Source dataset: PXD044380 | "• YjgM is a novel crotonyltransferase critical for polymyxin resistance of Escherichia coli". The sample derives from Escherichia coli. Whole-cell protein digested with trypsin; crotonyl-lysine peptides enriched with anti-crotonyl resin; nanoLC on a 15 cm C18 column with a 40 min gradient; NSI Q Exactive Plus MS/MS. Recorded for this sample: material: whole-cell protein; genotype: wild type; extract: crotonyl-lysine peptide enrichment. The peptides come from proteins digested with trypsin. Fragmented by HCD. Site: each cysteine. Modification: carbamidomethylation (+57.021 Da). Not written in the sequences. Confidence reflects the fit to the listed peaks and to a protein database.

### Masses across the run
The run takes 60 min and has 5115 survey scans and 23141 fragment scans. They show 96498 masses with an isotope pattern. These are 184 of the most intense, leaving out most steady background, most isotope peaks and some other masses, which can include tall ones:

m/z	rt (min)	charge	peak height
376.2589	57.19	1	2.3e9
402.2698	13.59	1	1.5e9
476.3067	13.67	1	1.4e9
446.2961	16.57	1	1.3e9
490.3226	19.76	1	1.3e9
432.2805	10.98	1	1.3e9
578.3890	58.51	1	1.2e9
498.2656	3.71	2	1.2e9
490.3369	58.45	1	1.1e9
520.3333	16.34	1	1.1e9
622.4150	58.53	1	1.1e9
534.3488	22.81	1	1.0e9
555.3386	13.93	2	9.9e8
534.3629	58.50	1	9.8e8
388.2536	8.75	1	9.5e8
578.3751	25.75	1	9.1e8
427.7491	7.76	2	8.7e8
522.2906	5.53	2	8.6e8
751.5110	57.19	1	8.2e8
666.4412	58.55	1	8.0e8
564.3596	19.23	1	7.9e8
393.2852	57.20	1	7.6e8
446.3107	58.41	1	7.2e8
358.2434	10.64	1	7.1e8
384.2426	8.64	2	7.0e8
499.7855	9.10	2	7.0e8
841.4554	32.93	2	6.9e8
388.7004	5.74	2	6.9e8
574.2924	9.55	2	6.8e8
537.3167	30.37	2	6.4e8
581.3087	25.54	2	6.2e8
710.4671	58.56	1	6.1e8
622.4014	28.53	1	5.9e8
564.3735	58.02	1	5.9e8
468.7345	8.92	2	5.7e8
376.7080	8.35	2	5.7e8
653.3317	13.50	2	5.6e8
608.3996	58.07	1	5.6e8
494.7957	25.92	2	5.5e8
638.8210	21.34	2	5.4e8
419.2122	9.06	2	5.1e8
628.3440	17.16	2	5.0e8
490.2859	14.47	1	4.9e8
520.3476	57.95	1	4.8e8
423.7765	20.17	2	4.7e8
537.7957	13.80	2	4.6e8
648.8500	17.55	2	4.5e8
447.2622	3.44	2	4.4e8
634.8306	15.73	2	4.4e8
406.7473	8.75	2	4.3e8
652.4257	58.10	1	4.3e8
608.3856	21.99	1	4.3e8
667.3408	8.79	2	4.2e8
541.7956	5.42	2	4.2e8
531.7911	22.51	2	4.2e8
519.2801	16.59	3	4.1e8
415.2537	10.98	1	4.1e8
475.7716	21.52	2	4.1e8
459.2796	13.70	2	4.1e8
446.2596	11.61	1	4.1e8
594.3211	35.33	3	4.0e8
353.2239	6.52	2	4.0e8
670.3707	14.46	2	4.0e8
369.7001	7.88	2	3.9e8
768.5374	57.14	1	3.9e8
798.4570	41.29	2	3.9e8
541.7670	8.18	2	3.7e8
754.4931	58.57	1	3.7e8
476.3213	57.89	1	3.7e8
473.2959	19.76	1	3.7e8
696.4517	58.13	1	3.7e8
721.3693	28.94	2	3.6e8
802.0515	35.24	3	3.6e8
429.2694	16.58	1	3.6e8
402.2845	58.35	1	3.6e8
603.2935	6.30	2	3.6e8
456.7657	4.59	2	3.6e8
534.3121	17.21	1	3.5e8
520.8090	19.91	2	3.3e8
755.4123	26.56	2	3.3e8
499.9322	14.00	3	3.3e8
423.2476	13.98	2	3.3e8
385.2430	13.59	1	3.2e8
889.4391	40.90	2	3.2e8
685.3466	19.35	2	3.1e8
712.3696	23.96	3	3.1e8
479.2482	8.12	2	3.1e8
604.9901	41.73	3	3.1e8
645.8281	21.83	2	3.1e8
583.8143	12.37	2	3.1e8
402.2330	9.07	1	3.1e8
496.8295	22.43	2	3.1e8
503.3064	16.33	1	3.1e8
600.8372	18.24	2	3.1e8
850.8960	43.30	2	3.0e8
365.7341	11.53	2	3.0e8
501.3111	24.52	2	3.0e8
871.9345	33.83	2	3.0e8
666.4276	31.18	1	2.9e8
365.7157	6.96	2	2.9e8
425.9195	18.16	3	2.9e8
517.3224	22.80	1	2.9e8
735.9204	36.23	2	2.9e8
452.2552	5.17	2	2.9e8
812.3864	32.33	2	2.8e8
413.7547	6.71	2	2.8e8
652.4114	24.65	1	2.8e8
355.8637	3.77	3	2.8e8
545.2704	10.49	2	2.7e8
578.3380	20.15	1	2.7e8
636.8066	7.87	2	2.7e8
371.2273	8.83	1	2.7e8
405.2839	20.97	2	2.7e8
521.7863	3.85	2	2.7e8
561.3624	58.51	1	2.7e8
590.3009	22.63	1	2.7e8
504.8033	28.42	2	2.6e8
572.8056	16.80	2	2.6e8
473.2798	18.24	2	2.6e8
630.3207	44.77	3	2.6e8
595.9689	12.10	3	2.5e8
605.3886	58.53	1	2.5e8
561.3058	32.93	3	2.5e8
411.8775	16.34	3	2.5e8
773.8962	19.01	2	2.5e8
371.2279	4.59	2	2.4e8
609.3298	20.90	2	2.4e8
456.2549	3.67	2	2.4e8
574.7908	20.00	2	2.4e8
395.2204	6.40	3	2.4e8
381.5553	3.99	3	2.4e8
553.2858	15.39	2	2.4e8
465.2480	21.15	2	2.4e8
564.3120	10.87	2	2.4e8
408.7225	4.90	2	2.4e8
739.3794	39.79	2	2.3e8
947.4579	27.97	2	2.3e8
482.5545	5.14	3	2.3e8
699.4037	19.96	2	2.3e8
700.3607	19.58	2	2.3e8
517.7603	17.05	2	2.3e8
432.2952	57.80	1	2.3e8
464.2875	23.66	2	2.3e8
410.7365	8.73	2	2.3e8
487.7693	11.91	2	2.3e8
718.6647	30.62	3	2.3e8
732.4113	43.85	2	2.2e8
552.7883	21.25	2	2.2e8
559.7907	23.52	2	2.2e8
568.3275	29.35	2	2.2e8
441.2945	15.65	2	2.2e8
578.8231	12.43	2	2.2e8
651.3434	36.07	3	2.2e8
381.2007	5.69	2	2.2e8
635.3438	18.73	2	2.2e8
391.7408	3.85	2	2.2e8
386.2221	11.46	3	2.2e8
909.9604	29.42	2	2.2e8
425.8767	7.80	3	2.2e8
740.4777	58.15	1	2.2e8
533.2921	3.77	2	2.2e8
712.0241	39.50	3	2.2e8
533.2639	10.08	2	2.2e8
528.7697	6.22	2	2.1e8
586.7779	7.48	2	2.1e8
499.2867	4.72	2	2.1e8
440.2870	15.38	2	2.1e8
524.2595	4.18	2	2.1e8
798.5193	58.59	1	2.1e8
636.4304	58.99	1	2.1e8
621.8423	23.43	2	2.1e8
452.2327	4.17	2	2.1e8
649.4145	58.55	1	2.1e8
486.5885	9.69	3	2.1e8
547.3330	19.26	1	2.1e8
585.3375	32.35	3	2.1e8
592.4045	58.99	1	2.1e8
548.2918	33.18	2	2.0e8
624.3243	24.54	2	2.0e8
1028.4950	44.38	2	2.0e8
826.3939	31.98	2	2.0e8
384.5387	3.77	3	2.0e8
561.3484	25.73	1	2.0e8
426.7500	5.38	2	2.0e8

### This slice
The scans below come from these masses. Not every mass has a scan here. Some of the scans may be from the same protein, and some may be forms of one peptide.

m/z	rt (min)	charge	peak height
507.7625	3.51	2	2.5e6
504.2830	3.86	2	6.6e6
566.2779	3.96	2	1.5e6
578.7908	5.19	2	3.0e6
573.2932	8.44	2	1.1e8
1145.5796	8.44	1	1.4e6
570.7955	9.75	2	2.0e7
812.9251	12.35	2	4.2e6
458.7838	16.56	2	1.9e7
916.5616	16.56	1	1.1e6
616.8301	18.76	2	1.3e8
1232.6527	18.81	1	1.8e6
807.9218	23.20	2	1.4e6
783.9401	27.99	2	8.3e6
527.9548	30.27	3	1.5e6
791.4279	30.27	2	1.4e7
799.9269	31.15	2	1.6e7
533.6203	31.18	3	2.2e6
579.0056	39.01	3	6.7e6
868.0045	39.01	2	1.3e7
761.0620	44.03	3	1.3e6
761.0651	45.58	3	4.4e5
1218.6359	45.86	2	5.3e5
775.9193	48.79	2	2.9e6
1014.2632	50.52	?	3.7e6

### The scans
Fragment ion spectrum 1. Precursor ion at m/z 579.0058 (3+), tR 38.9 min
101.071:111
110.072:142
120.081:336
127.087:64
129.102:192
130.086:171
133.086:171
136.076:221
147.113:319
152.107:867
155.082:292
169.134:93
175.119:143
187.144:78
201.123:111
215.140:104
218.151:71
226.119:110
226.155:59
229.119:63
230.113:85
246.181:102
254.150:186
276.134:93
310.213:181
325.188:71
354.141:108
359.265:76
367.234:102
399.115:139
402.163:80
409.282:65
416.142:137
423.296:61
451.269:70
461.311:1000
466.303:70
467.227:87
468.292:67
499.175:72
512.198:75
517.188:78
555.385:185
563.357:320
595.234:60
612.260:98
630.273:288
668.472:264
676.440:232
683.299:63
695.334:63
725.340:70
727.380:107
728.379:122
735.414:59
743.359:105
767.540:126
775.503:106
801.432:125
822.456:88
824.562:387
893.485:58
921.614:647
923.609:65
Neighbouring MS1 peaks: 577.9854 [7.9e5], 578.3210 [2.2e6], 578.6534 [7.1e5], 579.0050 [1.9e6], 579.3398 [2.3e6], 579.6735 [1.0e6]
Candidate: ITQGDDLAPGVLK[+68.0262]IVK (0.99)
Fragment assignments: imm(Q) at 101.071, y1-H2O at 129.102, y1-NH3 at 130.086, y1 at 147.113, a2 at 187.144, b2 at 215.140, internal APG at 226.119, y2 at 246.181, internal PGV at 254.150, b3-H2O at 325.188, y3 at 359.265, internal PGVL at 367.234, internal TQGD at 402.163, internal VLK[+68.0262] at 409.282, internal QGDD at 416.142, internal LK[+68.0262]I at 423.296, y8^2 at 461.311, internal GVLK[+68.0262] at 466.303, y4 at 555.385, internal PGVLK[+68.0262] at 563.357, b6-H2O at 612.260, b6 at 630.273, y5 at 668.472, internal PGVLK[+68.0262]I at 676.440, b7-H2O at 725.340, b7 at 743.359, y6 at 767.540, y7 at 824.562, y8 at 921.614

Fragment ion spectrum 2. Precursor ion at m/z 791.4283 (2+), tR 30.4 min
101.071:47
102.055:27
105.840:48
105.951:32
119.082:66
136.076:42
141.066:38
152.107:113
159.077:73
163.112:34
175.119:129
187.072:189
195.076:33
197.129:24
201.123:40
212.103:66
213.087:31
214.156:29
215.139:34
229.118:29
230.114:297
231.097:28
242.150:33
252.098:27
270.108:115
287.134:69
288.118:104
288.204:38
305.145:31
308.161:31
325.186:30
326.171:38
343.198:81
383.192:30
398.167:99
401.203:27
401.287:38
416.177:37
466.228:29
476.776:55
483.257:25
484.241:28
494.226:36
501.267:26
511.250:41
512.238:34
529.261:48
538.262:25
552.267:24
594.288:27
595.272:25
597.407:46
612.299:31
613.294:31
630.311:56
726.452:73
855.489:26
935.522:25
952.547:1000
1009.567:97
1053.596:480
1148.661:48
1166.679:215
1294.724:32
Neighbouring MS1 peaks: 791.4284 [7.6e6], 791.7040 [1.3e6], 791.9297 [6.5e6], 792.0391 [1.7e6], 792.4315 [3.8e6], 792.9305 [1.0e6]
Candidate: GETQLTPEEK[+68.0262]LLR (0.99)
Fragment assignments: imm(Q) at 101.071, imm(E) at 102.055, a2 at 159.077, y1 at 175.119, b2 at 187.072, internal LT-H2O at 197.129, internal TQ-H2O at 212.103, internal ET-H2O at 213.087, internal QL-CO at 214.156, internal LT at 215.139, internal TQ at 230.114, internal ET at 231.097, internal QL at 242.150, b3-H2O at 270.108, b3 at 288.118, y2 at 288.204, internal EK[+68.0262]-H2O at 308.161, internal TQL-H2O at 325.186, internal EK[+68.0262] at 326.171, internal TQL at 343.198, b4-H2O at 398.167, y3 at 401.287, b4 at 416.177, y7^2 at 476.776, a5 at 501.267, b5-H2O at 511.250, b5-NH3 at 512.238, b5 at 529.261, internal PEEK[+68.0262] at 552.267, y4 at 597.407, b6-H2O at 612.299, b6 at 630.311, y5 at 726.452, y6 at 855.489, y7-NH3 at 935.522, y7 at 952.547, y8 at 1053.596, y9-H2O at 1148.661, y9 at 1166.679, y10 at 1294.724

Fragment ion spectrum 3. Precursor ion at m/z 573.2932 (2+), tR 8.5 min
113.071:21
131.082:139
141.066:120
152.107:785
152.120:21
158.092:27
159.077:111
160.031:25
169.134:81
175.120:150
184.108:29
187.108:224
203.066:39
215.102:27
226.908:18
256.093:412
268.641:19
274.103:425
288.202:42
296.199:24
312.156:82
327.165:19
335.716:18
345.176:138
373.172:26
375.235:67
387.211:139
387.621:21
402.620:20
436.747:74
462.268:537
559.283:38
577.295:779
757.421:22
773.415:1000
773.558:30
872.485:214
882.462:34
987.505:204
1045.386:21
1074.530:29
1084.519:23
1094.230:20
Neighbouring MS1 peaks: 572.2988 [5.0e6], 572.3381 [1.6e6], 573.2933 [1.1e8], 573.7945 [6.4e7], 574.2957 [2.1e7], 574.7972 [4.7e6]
Candidate: ASDVK[+68.0262]DSSLR (0.99)
Fragment assignments: a2 at 131.082, b2-H2O at 141.066, y1-NH3 at 158.092, b2 at 159.077, y1 at 175.120, internal DV-CO at 187.108, internal SD at 203.066, internal DV at 215.102, b3-H2O at 256.093, b3 at 274.103, y2 at 288.202, internal VK[+68.0262] at 296.199, internal K[+68.0262]D at 312.156, a4 at 345.176, b4 at 373.172, y3 at 375.235, y6^2 at 387.211, y7^2 at 436.747, y4 at 462.268, y5-H2O at 559.283, y5 at 577.295, y6 at 773.415, y7 at 872.485, y8 at 987.505

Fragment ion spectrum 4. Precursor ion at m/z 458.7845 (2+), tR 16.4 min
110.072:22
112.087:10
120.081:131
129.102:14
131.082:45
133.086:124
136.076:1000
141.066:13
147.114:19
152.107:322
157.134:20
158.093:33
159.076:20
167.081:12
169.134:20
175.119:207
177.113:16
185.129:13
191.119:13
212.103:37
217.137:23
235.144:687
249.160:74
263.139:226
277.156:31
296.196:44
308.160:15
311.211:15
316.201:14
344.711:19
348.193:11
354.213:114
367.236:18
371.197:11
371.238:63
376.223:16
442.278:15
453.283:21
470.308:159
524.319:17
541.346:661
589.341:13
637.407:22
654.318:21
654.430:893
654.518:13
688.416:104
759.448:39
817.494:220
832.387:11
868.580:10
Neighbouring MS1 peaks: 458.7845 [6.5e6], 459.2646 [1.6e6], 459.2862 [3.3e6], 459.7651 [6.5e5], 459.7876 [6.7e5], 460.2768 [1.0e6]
Candidate: VYLAVK[+68.0262]R (0.99)
Fragment assignments: imm(R-NH3) at 112.087, imm(Y) at 136.076, internal LA-CO at 157.134, y1-NH3 at 158.093, y1 at 175.119, internal LA at 185.129, a2 at 235.144, internal YL-CO at 249.160, b2 at 263.139, internal YL at 277.156, internal VK[+68.0262] at 296.196, internal YLA at 348.193, y2-NH3 at 354.213, internal AVK[+68.0262] at 367.236, y2 at 371.238, b3 at 376.223, y3-NH3 at 453.283, y3 at 470.308, y4-NH3 at 524.319, y4 at 541.346, y5-NH3 at 637.407, y5 at 654.430, y6 at 817.494

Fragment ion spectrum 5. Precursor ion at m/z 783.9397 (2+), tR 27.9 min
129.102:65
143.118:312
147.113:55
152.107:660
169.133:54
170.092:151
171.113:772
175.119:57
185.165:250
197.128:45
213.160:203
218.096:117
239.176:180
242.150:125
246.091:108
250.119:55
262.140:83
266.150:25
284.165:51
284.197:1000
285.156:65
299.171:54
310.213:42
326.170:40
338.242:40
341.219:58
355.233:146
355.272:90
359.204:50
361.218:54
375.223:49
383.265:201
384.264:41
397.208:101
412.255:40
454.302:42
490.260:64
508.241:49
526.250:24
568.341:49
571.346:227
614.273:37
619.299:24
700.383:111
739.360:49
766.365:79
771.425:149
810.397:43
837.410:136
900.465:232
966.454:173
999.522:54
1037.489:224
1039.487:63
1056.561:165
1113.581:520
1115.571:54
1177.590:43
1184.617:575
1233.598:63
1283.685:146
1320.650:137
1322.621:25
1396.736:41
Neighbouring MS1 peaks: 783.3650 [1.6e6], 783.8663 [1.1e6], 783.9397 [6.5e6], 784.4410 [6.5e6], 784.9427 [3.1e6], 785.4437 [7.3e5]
Candidate: AVLVAGGVEAEK[+68.0262]LDK (0.99)
Fragment assignments: y1-H2O at 129.102, a2 at 143.118, y1 at 147.113, b2 at 171.113, internal VL-CO at 185.165, internal VL at 213.160, y2 at 262.140, b3 at 284.197, internal VAGG at 285.156, internal K[+68.0262]L at 310.213, internal EK[+68.0262] at 326.170, internal LVAG at 341.219, a4 at 355.272, y3 at 375.223, b4 at 383.265, internal AEK[+68.0262] at 397.208, b5 at 454.302, internal EAEK[+68.0262] at 526.250, b7 at 568.341, y4 at 571.346, y5 at 700.383, y6 at 771.425, y7 at 900.465, y9 at 1056.561, y10 at 1113.581, y11 at 1184.617, y12 at 1283.685

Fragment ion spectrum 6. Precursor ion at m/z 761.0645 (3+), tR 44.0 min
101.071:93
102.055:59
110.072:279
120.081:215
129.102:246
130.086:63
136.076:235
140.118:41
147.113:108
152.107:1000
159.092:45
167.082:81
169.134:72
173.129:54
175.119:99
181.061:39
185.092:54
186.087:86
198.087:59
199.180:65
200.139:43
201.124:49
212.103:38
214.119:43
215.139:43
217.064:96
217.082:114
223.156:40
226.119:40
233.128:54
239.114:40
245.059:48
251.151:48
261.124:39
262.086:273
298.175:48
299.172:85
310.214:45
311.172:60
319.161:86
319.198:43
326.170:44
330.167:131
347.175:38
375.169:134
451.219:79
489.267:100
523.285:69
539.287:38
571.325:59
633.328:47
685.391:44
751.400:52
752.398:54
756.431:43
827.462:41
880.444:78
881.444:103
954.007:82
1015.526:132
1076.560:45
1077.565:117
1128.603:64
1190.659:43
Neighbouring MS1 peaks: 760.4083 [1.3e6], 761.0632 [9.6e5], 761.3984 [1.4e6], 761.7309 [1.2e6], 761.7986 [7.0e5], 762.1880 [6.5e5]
Candidate: M[+15.9949]NIGQILETHLGMAAK[+68.0262]GIGDK (0.99)
Fragment assignments: imm(Q) at 101.071, imm(E) at 102.055, imm(H) at 110.072, y1-H2O at 129.102, y1-NH3 at 130.086, y1 at 147.113, b2-CH4SO at 198.087, b2-NH3 at 245.059, b2 at 262.086, internal IGQ at 299.172, b3-CH4SO at 311.172, y3 at 319.161, a3 at 347.175, b3 at 375.169, y5 at 489.267, y6 at 685.391, y7 at 756.431, y8 at 827.462, y18^2 at 954.007, y10 at 1015.526, y11 at 1128.603

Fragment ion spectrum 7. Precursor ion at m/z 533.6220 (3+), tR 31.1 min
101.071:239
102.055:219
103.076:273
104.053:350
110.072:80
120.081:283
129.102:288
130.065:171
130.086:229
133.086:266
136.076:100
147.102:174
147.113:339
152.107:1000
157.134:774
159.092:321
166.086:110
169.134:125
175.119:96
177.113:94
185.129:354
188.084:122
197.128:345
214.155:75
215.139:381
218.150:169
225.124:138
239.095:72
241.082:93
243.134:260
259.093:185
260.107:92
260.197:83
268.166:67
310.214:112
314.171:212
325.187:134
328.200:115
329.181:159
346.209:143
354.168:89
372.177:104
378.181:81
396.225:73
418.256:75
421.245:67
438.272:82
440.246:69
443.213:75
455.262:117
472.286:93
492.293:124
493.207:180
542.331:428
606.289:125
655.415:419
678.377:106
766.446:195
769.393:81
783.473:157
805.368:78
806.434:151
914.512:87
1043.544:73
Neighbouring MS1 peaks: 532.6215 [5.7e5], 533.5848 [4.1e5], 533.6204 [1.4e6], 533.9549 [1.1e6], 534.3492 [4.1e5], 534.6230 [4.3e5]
Candidate: ALEIEEMQLK[+68.0262]QAK (0.99)
Fragment assignments: imm(Q) at 101.071, imm(E) at 102.055, imm(M) at 104.053, y1-H2O at 129.102, y1-NH3 at 130.086, y1 at 147.113, a2 at 157.134, b2 at 185.129, y2 at 218.150, b3 at 314.171, y3-H2O at 328.200, y3-NH3 at 329.181, y3 at 346.209, internal EIE-H2O at 354.168, internal EIE at 372.177, internal K[+68.0262]QA at 396.225, internal QLK[+68.0262] at 438.272, y4 at 542.331, y5 at 655.415, y6-NH3 at 766.446, y6 at 783.473, y7 at 914.512

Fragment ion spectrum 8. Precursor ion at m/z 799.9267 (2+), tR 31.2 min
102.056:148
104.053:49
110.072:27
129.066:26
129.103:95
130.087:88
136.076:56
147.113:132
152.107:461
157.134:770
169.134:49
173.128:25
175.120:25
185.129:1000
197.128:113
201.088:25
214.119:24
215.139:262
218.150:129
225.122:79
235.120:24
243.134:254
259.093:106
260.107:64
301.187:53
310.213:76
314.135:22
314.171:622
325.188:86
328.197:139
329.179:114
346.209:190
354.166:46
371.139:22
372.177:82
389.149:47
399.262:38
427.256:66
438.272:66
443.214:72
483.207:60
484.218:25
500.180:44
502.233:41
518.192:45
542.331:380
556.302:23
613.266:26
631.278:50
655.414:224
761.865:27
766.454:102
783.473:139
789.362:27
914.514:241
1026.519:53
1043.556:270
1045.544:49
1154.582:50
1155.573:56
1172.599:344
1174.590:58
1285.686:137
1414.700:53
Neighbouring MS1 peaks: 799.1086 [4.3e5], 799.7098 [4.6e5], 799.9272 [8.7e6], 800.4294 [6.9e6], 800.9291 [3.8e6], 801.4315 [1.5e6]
Same neutral mass as scan 7, at another charge and at about the same time. Recurring here: that scan's b3, y1, y2, y3, y4, y5, y6 and y7.
Candidate: ALEIEEMQLK[+68.0262]QAK (0.99)
Fragment assignments: imm(E) at 102.056, imm(M) at 104.053, y1-H2O at 129.103, y1-NH3 at 130.087, y1 at 147.113, a2 at 157.134, b2 at 185.129, internal LE-CO at 215.139, y2 at 218.150, internal LE-H2O at 225.122, internal LE at 243.134, internal EE at 259.093, internal MQ at 260.107, internal LK[+68.0262] at 310.213, b3 at 314.171, internal K[+68.0262]Q at 325.188, y3-H2O at 328.197, y3-NH3 at 329.179, y3 at 346.209, internal EIE-H2O at 354.166, internal EMQ-H2O at 371.139, internal EIE at 372.177, internal EMQ at 389.149, a4 at 399.262, b4 at 427.256, internal QLK[+68.0262] at 438.272, internal EMQL at 502.233, internal EEMQ at 518.192, y4 at 542.331, b5 at 556.302, y5 at 655.414, y6-NH3 at 766.454, y6 at 783.473, y7 at 914.514, y8 at 1043.556, y9-H2O at 1154.582, y9-NH3 at 1155.573, y9 at 1172.599, y10 at 1285.686

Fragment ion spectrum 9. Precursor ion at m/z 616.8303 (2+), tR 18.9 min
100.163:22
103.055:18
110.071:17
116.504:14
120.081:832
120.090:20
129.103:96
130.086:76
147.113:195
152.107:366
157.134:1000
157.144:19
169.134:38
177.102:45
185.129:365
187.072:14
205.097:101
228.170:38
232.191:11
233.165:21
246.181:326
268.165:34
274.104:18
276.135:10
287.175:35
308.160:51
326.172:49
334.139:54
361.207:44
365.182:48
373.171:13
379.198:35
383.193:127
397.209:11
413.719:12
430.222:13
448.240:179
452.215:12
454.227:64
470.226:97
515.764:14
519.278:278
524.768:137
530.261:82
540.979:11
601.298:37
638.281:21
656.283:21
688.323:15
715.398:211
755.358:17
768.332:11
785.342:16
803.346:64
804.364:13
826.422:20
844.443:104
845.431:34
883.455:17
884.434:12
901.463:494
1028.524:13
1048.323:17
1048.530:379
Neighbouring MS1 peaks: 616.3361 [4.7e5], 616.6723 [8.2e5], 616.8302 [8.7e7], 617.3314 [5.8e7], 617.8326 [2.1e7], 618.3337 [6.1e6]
Candidate: AIFGEK[+68.0262]ASDVK (0.99)
Fragment assignments: imm(F) at 120.081, y1-H2O at 129.103, y1-NH3 at 130.086, y1 at 147.113, a2 at 157.134, internal FG-CO at 177.102, b2 at 185.129, internal GE at 187.072, internal FG at 205.097, y2-H2O at 228.170, y2 at 246.181, internal K[+68.0262]A at 268.165, internal ASD at 274.104, internal EK[+68.0262]-H2O at 308.160, internal EK[+68.0262] at 326.172, internal FGE at 334.139, y3 at 361.207, internal GEK[+68.0262]-H2O at 365.182, internal ASDV at 373.171, internal EK[+68.0262]A-H2O at 379.198, internal GEK[+68.0262] at 383.193, internal EK[+68.0262]A at 397.209, y7-H2O^2 at 413.719, y4 at 448.240, internal GEK[+68.0262]A at 454.227, internal K[+68.0262]ASD at 470.226, y9-H2O^2 at 515.764, y5 at 519.278, y9^2 at 524.768, internal FGEK[+68.0262] at 530.261, y6 at 715.398, y7 at 844.443, y8-H2O at 883.455, y8-NH3 at 884.434, y8 at 901.463, y9 at 1048.530

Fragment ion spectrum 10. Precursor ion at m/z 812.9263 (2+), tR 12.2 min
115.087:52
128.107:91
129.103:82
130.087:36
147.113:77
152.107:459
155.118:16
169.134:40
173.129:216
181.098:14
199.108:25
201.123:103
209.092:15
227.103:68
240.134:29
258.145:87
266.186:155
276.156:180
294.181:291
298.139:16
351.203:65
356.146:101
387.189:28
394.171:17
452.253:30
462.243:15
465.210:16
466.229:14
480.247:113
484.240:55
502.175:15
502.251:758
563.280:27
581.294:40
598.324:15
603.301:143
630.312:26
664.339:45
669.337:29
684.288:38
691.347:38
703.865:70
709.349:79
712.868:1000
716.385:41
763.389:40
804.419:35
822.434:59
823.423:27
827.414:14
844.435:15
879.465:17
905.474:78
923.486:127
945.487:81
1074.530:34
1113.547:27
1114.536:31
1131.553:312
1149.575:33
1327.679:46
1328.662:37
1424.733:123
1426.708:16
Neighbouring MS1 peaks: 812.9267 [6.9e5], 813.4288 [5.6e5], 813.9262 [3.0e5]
Candidate: VTPK[+68.0262]GETQLTPEEK (0.99)
Fragment assignments: y1-H2O at 129.103, y1-NH3 at 130.087, y1 at 147.113, a2 at 173.129, internal TP-H2O at 181.098, internal TP at 199.108, b2 at 201.123, internal PE-H2O at 209.092, internal PE at 227.103, y2-H2O at 258.145, internal PK[+68.0262]-CO at 266.186, y2 at 276.156, internal PK[+68.0262] at 294.181, internal PK[+68.0262]G at 351.203, internal PEE at 356.146, y3-H2O at 387.189, internal TPK[+68.0262]G at 452.253, internal PK[+68.0262]GE at 480.247, y4-H2O at 484.240, y4 at 502.251, internal PK[+68.0262]GET at 581.294, y5 at 603.301, y11^2 at 664.339, y12-H2O^2 at 703.865, internal PK[+68.0262]GETQ at 709.349, y12^2 at 712.868, y6 at 716.385, y13^2 at 763.389, prec-NH3^2 at 804.419, y7-NH3 at 827.414, y7 at 844.435, y8 at 945.487, y9 at 1074.530, y10-H2O at 1113.547, y10-NH3 at 1114.536, y10 at 1131.553, y11 at 1327.679, y12 at 1424.733

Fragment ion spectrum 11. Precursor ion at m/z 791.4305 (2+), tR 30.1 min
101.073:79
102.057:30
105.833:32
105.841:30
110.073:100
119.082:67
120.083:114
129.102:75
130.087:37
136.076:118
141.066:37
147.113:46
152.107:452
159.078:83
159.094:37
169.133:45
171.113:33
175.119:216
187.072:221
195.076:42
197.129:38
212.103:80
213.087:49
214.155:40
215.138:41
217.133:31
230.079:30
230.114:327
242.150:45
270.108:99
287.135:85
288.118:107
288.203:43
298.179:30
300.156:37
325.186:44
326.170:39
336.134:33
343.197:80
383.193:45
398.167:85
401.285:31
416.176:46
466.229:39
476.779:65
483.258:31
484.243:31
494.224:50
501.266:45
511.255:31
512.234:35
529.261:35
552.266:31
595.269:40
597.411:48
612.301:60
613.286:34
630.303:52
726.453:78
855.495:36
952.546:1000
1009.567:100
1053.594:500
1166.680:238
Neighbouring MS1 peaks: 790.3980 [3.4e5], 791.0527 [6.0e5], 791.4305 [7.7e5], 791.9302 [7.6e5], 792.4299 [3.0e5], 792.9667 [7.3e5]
The same precursor as scan 2 and at about the same time. Recurring here: that scan's y3, y4, y5, y6, y7, y7^2, y8 and y9.
Candidate: GETQLTPEEK[+68.0262]LLR (0.99)
Fragment assignments: imm(Q) at 101.073, imm(E) at 102.057, a2 at 159.078, y1 at 175.119, b2 at 187.072, internal LT-H2O at 197.129, internal TQ-H2O at 212.103, internal QL-CO at 214.155, internal LT at 215.138, internal TQ at 230.114, internal QL at 242.150, b3-H2O at 270.108, b3 at 288.118, y2 at 288.203, internal EK[+68.0262]-CO at 298.179, internal TQL-H2O at 325.186, internal EK[+68.0262] at 326.170, internal TQL at 343.197, b4-H2O at 398.167, y3 at 401.285, b4 at 416.176, y7^2 at 476.779, a5 at 501.266, b5-H2O at 511.255, b5-NH3 at 512.234, b5 at 529.261, internal PEEK[+68.0262] at 552.266, y4 at 597.411, b6-H2O at 612.301, b6-NH3 at 613.286, y5 at 726.453, y6 at 855.495, y7 at 952.546, y8 at 1053.594, y9 at 1166.680

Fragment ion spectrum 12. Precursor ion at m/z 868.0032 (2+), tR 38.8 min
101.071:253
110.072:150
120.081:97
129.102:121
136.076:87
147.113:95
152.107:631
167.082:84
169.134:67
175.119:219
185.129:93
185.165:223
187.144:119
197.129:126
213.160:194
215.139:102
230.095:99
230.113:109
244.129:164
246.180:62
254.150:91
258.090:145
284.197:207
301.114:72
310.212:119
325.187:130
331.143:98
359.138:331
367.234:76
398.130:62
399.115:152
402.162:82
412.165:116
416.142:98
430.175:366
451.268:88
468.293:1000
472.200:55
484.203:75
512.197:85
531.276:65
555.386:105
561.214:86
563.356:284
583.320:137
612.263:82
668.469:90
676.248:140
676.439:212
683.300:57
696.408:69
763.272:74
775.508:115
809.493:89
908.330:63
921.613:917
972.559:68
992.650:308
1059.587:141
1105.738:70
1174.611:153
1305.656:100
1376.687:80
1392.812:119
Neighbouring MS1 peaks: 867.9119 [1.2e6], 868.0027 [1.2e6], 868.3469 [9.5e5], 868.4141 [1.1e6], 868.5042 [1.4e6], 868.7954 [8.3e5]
Same neutral mass as scan 1, at another charge and at about the same time. Shared peaks include that scan's b2, y1, y2, y4, y5 and y8.
Candidate: ITQGDDLAPGVLK[+68.0262]IVK (0.99)
Fragment assignments: imm(Q) at 101.071, y1-H2O at 129.102, y1 at 147.113, a2 at 187.144, b2-H2O at 197.129, b2 at 215.139, y2 at 246.180, internal PGV at 254.150, internal QGD at 301.114, b3-H2O at 325.187, internal PGVL at 367.234, internal TQGD at 402.162, internal QGDD at 416.142, y4 at 555.386, internal PGVLK[+68.0262] at 563.356, b6-H2O at 612.263, y5 at 668.469, internal PGVLK[+68.0262]I at 676.439, y8 at 921.613, y9 at 992.650, y10 at 1105.738, y13 at 1392.812

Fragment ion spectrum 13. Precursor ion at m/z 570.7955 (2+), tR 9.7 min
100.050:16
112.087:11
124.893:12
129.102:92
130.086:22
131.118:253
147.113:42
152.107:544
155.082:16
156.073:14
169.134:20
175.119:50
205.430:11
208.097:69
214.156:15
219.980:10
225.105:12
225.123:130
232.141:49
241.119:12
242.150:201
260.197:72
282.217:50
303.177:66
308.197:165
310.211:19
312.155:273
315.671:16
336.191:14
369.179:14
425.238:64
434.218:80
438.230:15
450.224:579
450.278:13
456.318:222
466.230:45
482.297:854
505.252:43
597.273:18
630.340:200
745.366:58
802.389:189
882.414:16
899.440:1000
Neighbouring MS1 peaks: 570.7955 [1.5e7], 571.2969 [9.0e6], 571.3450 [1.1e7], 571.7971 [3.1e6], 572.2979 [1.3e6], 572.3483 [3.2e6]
Candidate: IQPGDK[+68.0262]MAGR (0.99)
Fragment assignments: imm(R-NH3) at 112.087, internal PG at 155.082, y1 at 175.119, a2 at 214.156, b2-NH3 at 225.123, y2 at 232.141, b2 at 242.150, y3 at 303.177, internal DK[+68.0262] at 312.155, y5^2 at 315.671, internal GDK[+68.0262] at 369.179, y4 at 434.218, y8^2 at 450.224, internal PGDK[+68.0262] at 466.230, y9-H2O^2 at 505.252, internal PGDK[+68.0262]M at 597.273, y5 at 630.340, y6 at 745.366, y7 at 802.389, y8-NH3 at 882.414, y8 at 899.440

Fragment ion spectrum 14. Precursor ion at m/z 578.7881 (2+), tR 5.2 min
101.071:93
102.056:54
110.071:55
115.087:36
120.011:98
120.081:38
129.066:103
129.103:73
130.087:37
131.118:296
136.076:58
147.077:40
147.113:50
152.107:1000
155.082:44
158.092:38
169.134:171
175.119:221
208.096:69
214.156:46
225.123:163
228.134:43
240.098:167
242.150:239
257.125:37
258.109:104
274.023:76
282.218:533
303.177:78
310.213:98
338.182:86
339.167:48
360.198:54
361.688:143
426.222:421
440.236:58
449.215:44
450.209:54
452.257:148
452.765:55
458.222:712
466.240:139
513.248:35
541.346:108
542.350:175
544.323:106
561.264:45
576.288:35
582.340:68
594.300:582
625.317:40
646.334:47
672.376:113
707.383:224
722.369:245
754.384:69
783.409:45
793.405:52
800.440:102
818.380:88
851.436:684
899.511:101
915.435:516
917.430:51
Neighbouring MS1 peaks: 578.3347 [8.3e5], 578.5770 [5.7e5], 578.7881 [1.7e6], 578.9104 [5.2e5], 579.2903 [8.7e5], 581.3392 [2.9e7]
Against scan 13, this peptide measures about 15.99 Da heavier. Shared peaks include scan 13's b2, y1 and y3. Moved by the same mass, divided by the ion's charge: that scan's y4 to 450.209, y5 to 646.334, y7 to 818.380, y8 to 915.435, y8^2 to 458.222.
Candidate: IQPGDK[+68.0262]M[+15.9949]AGR (0.90)
Fragment assignments: imm(Q) at 101.071, y1-NH3 at 158.092, y1 at 175.119, a2 at 214.156, b2-NH3 at 225.123, b2 at 242.150, y3 at 303.177, y8-CH4SO^2 at 426.222, y8-H2O^2 at 449.215, y4 at 450.209, y8^2 at 458.222, y9-H2O^2 at 513.248, y5-CH4SO at 582.340, y5 at 646.334, y7-CH4SO at 754.384, y7 at 818.380, y8-CH4SO at 851.436, y8 at 915.435

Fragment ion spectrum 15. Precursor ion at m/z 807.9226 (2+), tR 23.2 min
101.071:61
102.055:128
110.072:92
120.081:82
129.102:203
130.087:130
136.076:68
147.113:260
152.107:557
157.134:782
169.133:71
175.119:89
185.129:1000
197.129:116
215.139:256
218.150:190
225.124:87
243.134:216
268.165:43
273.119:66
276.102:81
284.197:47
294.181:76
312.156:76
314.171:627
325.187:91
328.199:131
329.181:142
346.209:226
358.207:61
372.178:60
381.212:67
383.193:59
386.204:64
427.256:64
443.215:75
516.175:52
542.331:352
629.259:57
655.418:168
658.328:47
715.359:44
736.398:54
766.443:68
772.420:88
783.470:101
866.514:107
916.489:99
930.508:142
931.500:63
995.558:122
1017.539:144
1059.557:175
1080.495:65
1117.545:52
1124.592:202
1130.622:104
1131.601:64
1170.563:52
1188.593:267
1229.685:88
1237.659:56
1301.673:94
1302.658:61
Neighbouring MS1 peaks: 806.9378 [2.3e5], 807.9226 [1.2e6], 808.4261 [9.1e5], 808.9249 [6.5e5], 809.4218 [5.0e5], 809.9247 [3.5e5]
Against scan 7, this peptide measures about 15.99 Da heavier. The peaks in common include scan 7's b2, b3, y1, y2, y3, y4, y5 and y6. Shifted by that mass: that scan's y7 to 930.508.
Candidate: ALEIEEM[+15.9949]QLK[+68.0262]QAK (0.99)
Fragment assignments: imm(Q) at 101.071, imm(E) at 102.055, y1-H2O at 129.102, y1-NH3 at 130.087, y1 at 147.113, a2 at 157.134, b2 at 185.129, internal LE-CO at 215.139, y2 at 218.150, internal LE-H2O at 225.124, internal LE at 243.134, internal M[+15.9949]Q at 276.102, b3 at 314.171, internal K[+68.0262]Q at 325.187, y3-H2O at 328.199, y3-NH3 at 329.181, y3 at 346.209, internal EIE at 372.178, b4 at 427.256, y4 at 542.331, y5 at 655.418, y6-NH3 at 766.443, y6 at 783.470, y7-CH4SO at 866.514, y7 at 930.508, y8-CH4SO at 995.558, y8 at 1059.557, y9-CH4SO at 1124.592, y9 at 1188.593, y10 at 1301.673

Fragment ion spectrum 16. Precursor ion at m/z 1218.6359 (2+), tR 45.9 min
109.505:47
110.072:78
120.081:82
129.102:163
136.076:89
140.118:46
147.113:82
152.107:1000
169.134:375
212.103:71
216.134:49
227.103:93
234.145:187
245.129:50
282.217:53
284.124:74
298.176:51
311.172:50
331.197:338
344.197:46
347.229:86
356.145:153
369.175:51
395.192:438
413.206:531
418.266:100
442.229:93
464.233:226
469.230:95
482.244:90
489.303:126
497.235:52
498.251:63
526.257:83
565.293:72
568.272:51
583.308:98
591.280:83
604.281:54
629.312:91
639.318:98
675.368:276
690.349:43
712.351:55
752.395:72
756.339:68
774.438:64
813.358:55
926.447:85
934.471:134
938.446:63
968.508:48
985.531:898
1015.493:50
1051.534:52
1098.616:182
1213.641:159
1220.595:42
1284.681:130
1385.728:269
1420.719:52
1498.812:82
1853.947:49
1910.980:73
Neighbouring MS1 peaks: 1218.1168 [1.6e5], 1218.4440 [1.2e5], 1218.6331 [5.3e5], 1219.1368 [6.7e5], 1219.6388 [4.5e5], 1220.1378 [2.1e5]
Candidate: DTK[+68.0262]LGPEEITADIPNVGEAALSK (0.90)
Fragment assignments: y1-H2O at 129.102, y1 at 147.113, internal PN at 212.103, y2-H2O at 216.134, internal PE at 227.103, y2 at 234.145, internal GPE at 284.124, internal TK[+68.0262] at 298.176, internal PNV at 311.172, y3 at 347.229, internal PEE at 356.145, b3-H2O at 395.192, b3 at 413.206, y4 at 418.266, internal PEEI at 469.230, y5 at 489.303, internal PNVGE at 497.235, b5-H2O at 565.293, internal PNVGEA at 568.272, b5 at 583.308, y7 at 675.368, y8 at 774.438, b8 at 938.446, y10-NH3 at 968.508, y10 at 985.531, b9 at 1051.534, y11 at 1098.616, y12 at 1213.641, y13 at 1284.681, y14 at 1385.728, y15 at 1498.812, y18 at 1853.947, y19 at 1910.980

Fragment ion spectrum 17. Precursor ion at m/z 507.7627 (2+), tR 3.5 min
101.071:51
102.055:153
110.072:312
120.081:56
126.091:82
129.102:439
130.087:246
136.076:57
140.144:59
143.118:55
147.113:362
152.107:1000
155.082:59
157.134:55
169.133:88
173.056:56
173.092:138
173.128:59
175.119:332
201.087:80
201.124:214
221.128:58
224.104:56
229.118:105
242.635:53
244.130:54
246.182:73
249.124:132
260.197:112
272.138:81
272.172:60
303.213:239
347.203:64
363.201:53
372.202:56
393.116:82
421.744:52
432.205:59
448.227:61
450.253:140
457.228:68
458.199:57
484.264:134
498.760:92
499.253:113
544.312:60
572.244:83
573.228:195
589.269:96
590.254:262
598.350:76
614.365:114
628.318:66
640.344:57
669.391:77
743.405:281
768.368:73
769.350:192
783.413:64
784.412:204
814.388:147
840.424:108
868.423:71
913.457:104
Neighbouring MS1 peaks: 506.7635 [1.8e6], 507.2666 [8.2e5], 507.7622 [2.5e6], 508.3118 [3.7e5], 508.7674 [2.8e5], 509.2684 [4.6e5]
Candidate: DGVEK[+68.0262]DKR (0.80)
Fragment assignments: imm(E) at 102.055, b2 at 173.056, y1 at 175.119, a3 at 244.130, y2 at 303.213, y5-H2O^2 at 363.201, y5^2 at 372.202, y6^2 at 421.744, y7^2 at 450.253, prec-H2O^2 at 498.760, prec-NH3^2 at 499.253, y4 at 614.365, y5 at 743.405, b7 at 840.424

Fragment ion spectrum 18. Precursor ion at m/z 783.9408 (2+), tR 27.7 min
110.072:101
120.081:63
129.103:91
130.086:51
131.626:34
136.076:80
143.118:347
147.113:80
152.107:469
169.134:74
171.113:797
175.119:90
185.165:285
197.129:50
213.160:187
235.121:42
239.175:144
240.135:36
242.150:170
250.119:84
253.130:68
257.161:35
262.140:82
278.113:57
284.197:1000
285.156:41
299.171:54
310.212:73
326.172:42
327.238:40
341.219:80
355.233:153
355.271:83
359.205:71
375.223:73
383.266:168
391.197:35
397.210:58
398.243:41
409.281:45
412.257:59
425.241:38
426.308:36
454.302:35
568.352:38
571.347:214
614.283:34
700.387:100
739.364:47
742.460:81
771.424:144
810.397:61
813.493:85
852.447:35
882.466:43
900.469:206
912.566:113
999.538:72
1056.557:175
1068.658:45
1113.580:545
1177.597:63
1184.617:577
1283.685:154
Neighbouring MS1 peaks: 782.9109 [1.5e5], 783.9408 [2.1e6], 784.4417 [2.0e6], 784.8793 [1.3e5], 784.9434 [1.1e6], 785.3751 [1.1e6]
The same precursor as scan 5 and at about the same time. Shared peaks include that scan's y4, y5, y6, y7, y9, y10, y11 and y12.
Candidate: AVLVAGGVEAEK[+68.0262]LDK (0.99)
Fragment assignments: y1-H2O at 129.103, y1-NH3 at 130.086, a2 at 143.118, y1 at 147.113, b2 at 171.113, internal VL-CO at 185.165, internal VL at 213.160, y2 at 262.140, b3 at 284.197, internal VAGG at 285.156, internal K[+68.0262]L at 310.212, internal EK[+68.0262] at 326.172, internal LVAG at 341.219, a4 at 355.271, y3 at 375.223, b4 at 383.266, internal AEK[+68.0262] at 397.210, internal K[+68.0262]LD at 425.241, a5 at 426.308, b5 at 454.302, b7 at 568.352, y4 at 571.347, y5 at 700.387, y6 at 771.424, y7-H2O at 882.466, y7 at 900.469, y8 at 999.538, y9 at 1056.557, y10 at 1113.580, y11 at 1184.617, y12 at 1283.685

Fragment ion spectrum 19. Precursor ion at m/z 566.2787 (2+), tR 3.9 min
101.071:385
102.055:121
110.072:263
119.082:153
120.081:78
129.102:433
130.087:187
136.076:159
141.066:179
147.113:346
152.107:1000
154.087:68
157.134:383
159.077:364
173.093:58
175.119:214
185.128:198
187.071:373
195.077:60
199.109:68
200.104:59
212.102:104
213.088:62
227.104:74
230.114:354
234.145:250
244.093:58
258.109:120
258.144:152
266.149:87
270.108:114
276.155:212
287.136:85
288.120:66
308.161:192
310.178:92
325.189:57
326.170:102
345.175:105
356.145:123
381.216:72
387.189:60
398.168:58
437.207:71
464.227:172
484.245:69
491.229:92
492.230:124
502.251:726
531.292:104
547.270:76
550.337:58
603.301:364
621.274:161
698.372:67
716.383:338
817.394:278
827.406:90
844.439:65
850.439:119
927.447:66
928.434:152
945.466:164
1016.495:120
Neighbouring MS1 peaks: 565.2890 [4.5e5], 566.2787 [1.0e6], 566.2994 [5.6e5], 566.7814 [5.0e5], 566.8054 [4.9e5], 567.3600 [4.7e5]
Relative to scan 2, this peptide measures about 450.30 Da lighter. The peaks in common include scan 2's b2 and b3. Shifted by that mass: scan 2's y4 to 147.113 (y1 here), y5 to 276.155 (y2 here), y7 to 502.251 (y4 here), y8 to 603.301 (y5 here), y9 to 716.383 (y6 here).
Candidate: GETQLTPEEK (0.99)
Fragment assignments: imm(Q) at 101.071, imm(E) at 102.055, y1-H2O at 129.102, y1-NH3 at 130.087, y1 at 147.113, a2 at 159.077, b2 at 187.071, y2-H2O at 258.144, b3-H2O at 270.108, y2 at 276.155, b3 at 288.120, internal PEE at 356.145, y3-H2O at 387.189, b4-H2O at 398.168, y4-H2O at 484.245, y4 at 502.251, y5 at 603.301, y6-H2O at 698.372, y6 at 716.383, y7 at 844.439

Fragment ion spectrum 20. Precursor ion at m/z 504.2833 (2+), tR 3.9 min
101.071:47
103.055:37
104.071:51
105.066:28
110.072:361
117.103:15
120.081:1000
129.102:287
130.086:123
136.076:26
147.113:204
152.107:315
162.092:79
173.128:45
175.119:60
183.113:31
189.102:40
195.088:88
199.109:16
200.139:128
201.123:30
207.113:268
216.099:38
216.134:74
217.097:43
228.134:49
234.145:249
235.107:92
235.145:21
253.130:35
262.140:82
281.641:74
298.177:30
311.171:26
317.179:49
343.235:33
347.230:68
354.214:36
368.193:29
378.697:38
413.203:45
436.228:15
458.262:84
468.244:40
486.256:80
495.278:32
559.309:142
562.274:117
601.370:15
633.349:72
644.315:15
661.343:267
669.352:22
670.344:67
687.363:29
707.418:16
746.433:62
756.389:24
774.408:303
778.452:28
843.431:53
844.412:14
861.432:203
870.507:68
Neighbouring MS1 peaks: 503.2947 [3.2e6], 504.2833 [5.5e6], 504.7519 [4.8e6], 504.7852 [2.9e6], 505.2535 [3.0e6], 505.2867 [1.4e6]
Candidate: HGNK[+68.0262]GVISK (0.99)
Fragment assignments: imm(H) at 110.072, y1-H2O at 129.102, y1-NH3 at 130.086, y1 at 147.113, b2 at 195.088, y2-H2O at 216.134, y2 at 234.145, b4^2 at 253.130, b5^2 at 281.641, y3 at 347.230, internal GNK[+68.0262] at 368.193, prec-H2O^2 at 495.278, b5 at 562.274, a6 at 633.349, b6-NH3 at 644.315, b6 at 661.343, y8 at 870.507

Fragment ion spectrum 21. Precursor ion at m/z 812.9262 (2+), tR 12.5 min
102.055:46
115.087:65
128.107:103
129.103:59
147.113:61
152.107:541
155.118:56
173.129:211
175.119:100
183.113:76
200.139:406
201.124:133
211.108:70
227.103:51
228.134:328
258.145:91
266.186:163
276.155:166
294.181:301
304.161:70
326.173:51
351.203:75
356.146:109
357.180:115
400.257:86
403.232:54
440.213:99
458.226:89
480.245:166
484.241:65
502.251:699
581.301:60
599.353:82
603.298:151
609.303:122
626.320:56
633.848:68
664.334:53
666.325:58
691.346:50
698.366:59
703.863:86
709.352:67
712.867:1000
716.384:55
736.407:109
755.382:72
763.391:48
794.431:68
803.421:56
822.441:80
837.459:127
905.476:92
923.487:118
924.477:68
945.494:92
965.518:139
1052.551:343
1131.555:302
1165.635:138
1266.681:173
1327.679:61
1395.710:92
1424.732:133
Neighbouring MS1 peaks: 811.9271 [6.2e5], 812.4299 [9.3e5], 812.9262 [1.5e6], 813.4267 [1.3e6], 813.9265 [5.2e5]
Same precursor as scan 10 and at about the same time. Shared peaks include that scan's y6, y8, y10, y11, y11^2, y12, y12^2 and y13^2.
Candidate: VTPK[+68.0262]GETQLTPEEK (0.99)
Fragment assignments: imm(E) at 102.055, y1-H2O at 129.103, y1 at 147.113, a2 at 173.129, b2-H2O at 183.113, b2 at 201.124, y2-H2O at 258.145, y2 at 276.155, internal PK[+68.0262]G at 351.203, internal PEE at 356.146, internal PK[+68.0262]GE at 480.245, y4-H2O at 484.241, y4 at 502.251, y5 at 603.298, y11^2 at 664.334, y6-H2O at 698.366, y12-H2O^2 at 703.863, internal PK[+68.0262]GETQ at 709.352, y12^2 at 712.867, y6 at 716.384, y13^2 at 763.391, y8 at 945.494, y10 at 1131.555, y11 at 1327.679, y12 at 1424.732

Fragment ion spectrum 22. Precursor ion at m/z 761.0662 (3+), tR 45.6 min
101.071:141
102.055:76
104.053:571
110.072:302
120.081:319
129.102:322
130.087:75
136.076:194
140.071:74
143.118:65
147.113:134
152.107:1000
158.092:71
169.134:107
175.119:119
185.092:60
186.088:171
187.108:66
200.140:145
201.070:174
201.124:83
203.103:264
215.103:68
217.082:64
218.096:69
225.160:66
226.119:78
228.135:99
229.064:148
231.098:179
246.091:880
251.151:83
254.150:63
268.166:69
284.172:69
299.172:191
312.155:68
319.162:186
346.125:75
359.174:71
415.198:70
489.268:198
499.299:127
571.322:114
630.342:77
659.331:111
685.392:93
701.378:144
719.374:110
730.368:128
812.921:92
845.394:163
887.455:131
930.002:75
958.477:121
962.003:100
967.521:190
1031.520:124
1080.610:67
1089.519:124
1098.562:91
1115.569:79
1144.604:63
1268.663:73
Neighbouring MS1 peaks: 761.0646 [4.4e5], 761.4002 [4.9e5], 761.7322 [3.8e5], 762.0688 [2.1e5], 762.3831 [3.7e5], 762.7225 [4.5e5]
Same precursor as scan 6, but 2 min later. A modification may sit on another residue here, which would move the fragments between the two sites. The peaks in common include scan 6's y1, y3, y5 and y6.
Candidate: MNIGQILETHLGM[+15.9949]AAK[+68.0262]GIGDK (0.90)
Fragment assignments: imm(Q) at 101.071, imm(E) at 102.055, imm(M) at 104.053, imm(H) at 110.072, y1-H2O at 129.102, y1-NH3 at 130.087, y1 at 147.113, a2 at 218.096, internal GIG at 228.135, b2-NH3 at 229.064, b2 at 246.091, internal IGQ at 299.172, y3 at 319.162, b3 at 359.174, y5 at 489.268, y6 at 685.392, y15^2 at 812.921, y18-CH4SO^2 at 930.002, y18^2 at 962.003, y10-CH4SO at 967.521, y10 at 1031.520, y11-CH4SO at 1080.610, y11 at 1144.604

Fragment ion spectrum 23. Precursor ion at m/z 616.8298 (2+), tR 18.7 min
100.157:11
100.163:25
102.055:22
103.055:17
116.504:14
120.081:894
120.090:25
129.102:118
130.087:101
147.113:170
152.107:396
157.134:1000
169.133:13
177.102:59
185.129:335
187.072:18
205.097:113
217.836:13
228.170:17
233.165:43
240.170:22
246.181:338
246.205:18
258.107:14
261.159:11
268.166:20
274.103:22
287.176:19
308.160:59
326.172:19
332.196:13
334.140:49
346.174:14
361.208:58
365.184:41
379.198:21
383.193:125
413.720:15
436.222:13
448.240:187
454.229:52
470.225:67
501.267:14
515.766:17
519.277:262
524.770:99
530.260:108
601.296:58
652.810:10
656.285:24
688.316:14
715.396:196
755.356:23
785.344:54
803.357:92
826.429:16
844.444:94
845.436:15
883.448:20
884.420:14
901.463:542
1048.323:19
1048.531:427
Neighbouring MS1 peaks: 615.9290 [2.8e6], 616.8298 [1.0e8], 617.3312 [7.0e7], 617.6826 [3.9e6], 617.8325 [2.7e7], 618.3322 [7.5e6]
Same precursor as scan 9 and at about the same time. Recurring here: scan 9's y3, y4, y5, y6, y7, y8, y9 and y9^2.
Candidate: AIFGEK[+68.0262]ASDVK (0.99)
Fragment assignments: imm(E) at 102.055, imm(F) at 120.081, y1-H2O at 129.102, y1-NH3 at 130.087, y1 at 147.113, a2 at 157.134, internal FG-CO at 177.102, b2 at 185.129, internal GE at 187.072, internal FG at 205.097, y2-H2O at 228.170, internal IF-CO at 233.165, internal K[+68.0262]A-CO at 240.170, y2 at 246.181, internal IF at 261.159, internal K[+68.0262]A at 268.166, internal ASD at 274.103, internal EK[+68.0262]-H2O at 308.160, internal EK[+68.0262] at 326.172, b3 at 332.196, internal FGE at 334.140, y3 at 361.208, internal GEK[+68.0262]-H2O at 365.184, internal GEK[+68.0262] at 383.193, y7-H2O^2 at 413.720, y4 at 448.240, internal GEK[+68.0262]A at 454.229, internal K[+68.0262]ASD at 470.225, y5-H2O at 501.267, y9-H2O^2 at 515.766, y5 at 519.277, y9^2 at 524.770, internal FGEK[+68.0262] at 530.260, y6 at 715.396, y7-H2O at 826.429, y7 at 844.444, y8-H2O at 883.448, y8 at 901.463, y9 at 1048.531

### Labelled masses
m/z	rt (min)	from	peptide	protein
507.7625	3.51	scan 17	DGVEK[+68.0262]DKR (uncertain)	rpoB, if the peptide is right
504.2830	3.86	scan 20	HGNK[+68.0262]GVISK	rpoB
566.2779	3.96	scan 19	GETQLTPEEK	rpoB
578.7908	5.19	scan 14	IQPGDK[+68.0262]M[+15.9949]AGR	rpoB
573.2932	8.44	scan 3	ASDVK[+68.0262]DSSLR	rpoB
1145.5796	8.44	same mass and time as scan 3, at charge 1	ASDVK[+68.0262]DSSLR	rpoB
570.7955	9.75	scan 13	IQPGDK[+68.0262]MAGR	rpoB
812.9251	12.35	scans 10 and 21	VTPK[+68.0262]GETQLTPEEK	rpoB
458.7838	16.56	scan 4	VYLAVK[+68.0262]R	rpoB
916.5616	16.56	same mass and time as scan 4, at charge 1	VYLAVK[+68.0262]R	rpoB
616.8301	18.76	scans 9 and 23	AIFGEK[+68.0262]ASDVK	rpoB
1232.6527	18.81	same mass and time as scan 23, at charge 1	AIFGEK[+68.0262]ASDVK	rpoB
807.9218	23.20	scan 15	ALEIEEM[+15.9949]QLK[+68.0262]QAK	rpoB
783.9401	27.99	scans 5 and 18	AVLVAGGVEAEK[+68.0262]LDK	rpoB
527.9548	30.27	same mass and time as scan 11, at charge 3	GETQLTPEEK[+68.0262]LLR	rpoB
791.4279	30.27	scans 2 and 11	GETQLTPEEK[+68.0262]LLR	rpoB
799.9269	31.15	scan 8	ALEIEEMQLK[+68.0262]QAK	rpoB
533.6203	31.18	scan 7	ALEIEEMQLK[+68.0262]QAK	rpoB
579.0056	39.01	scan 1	ITQGDDLAPGVLK[+68.0262]IVK	rpoB
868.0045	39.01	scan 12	ITQGDDLAPGVLK[+68.0262]IVK	rpoB
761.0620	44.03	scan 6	M[+15.9949]NIGQILETHLGMAAK[+68.0262]GIGDK	rpoB
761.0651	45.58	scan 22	MNIGQILETHLGM[+15.9949]AAK[+68.0262]GIGDK	rpoB
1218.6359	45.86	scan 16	DTK[+68.0262]LGPEEITADIPNVGEAALSK	rpoB
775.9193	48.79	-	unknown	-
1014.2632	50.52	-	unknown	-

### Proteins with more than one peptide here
- Scans 1, 2, 3, 4, 5, 6, 7, 8, 9, 10, 11, 12, 13, 14, 15, 16, 18, 19, 20, 21, 22 and 23: 13 peptides of DNA-directed RNA polymerase subunit beta (rpoB, P0A8V4). These scans cover residues 842-864, 887-919, 945-957, 977-991, 1036-1058, 1060-1078 and 1107-1127 of its 1342 residues. Scan 17 may belong here too.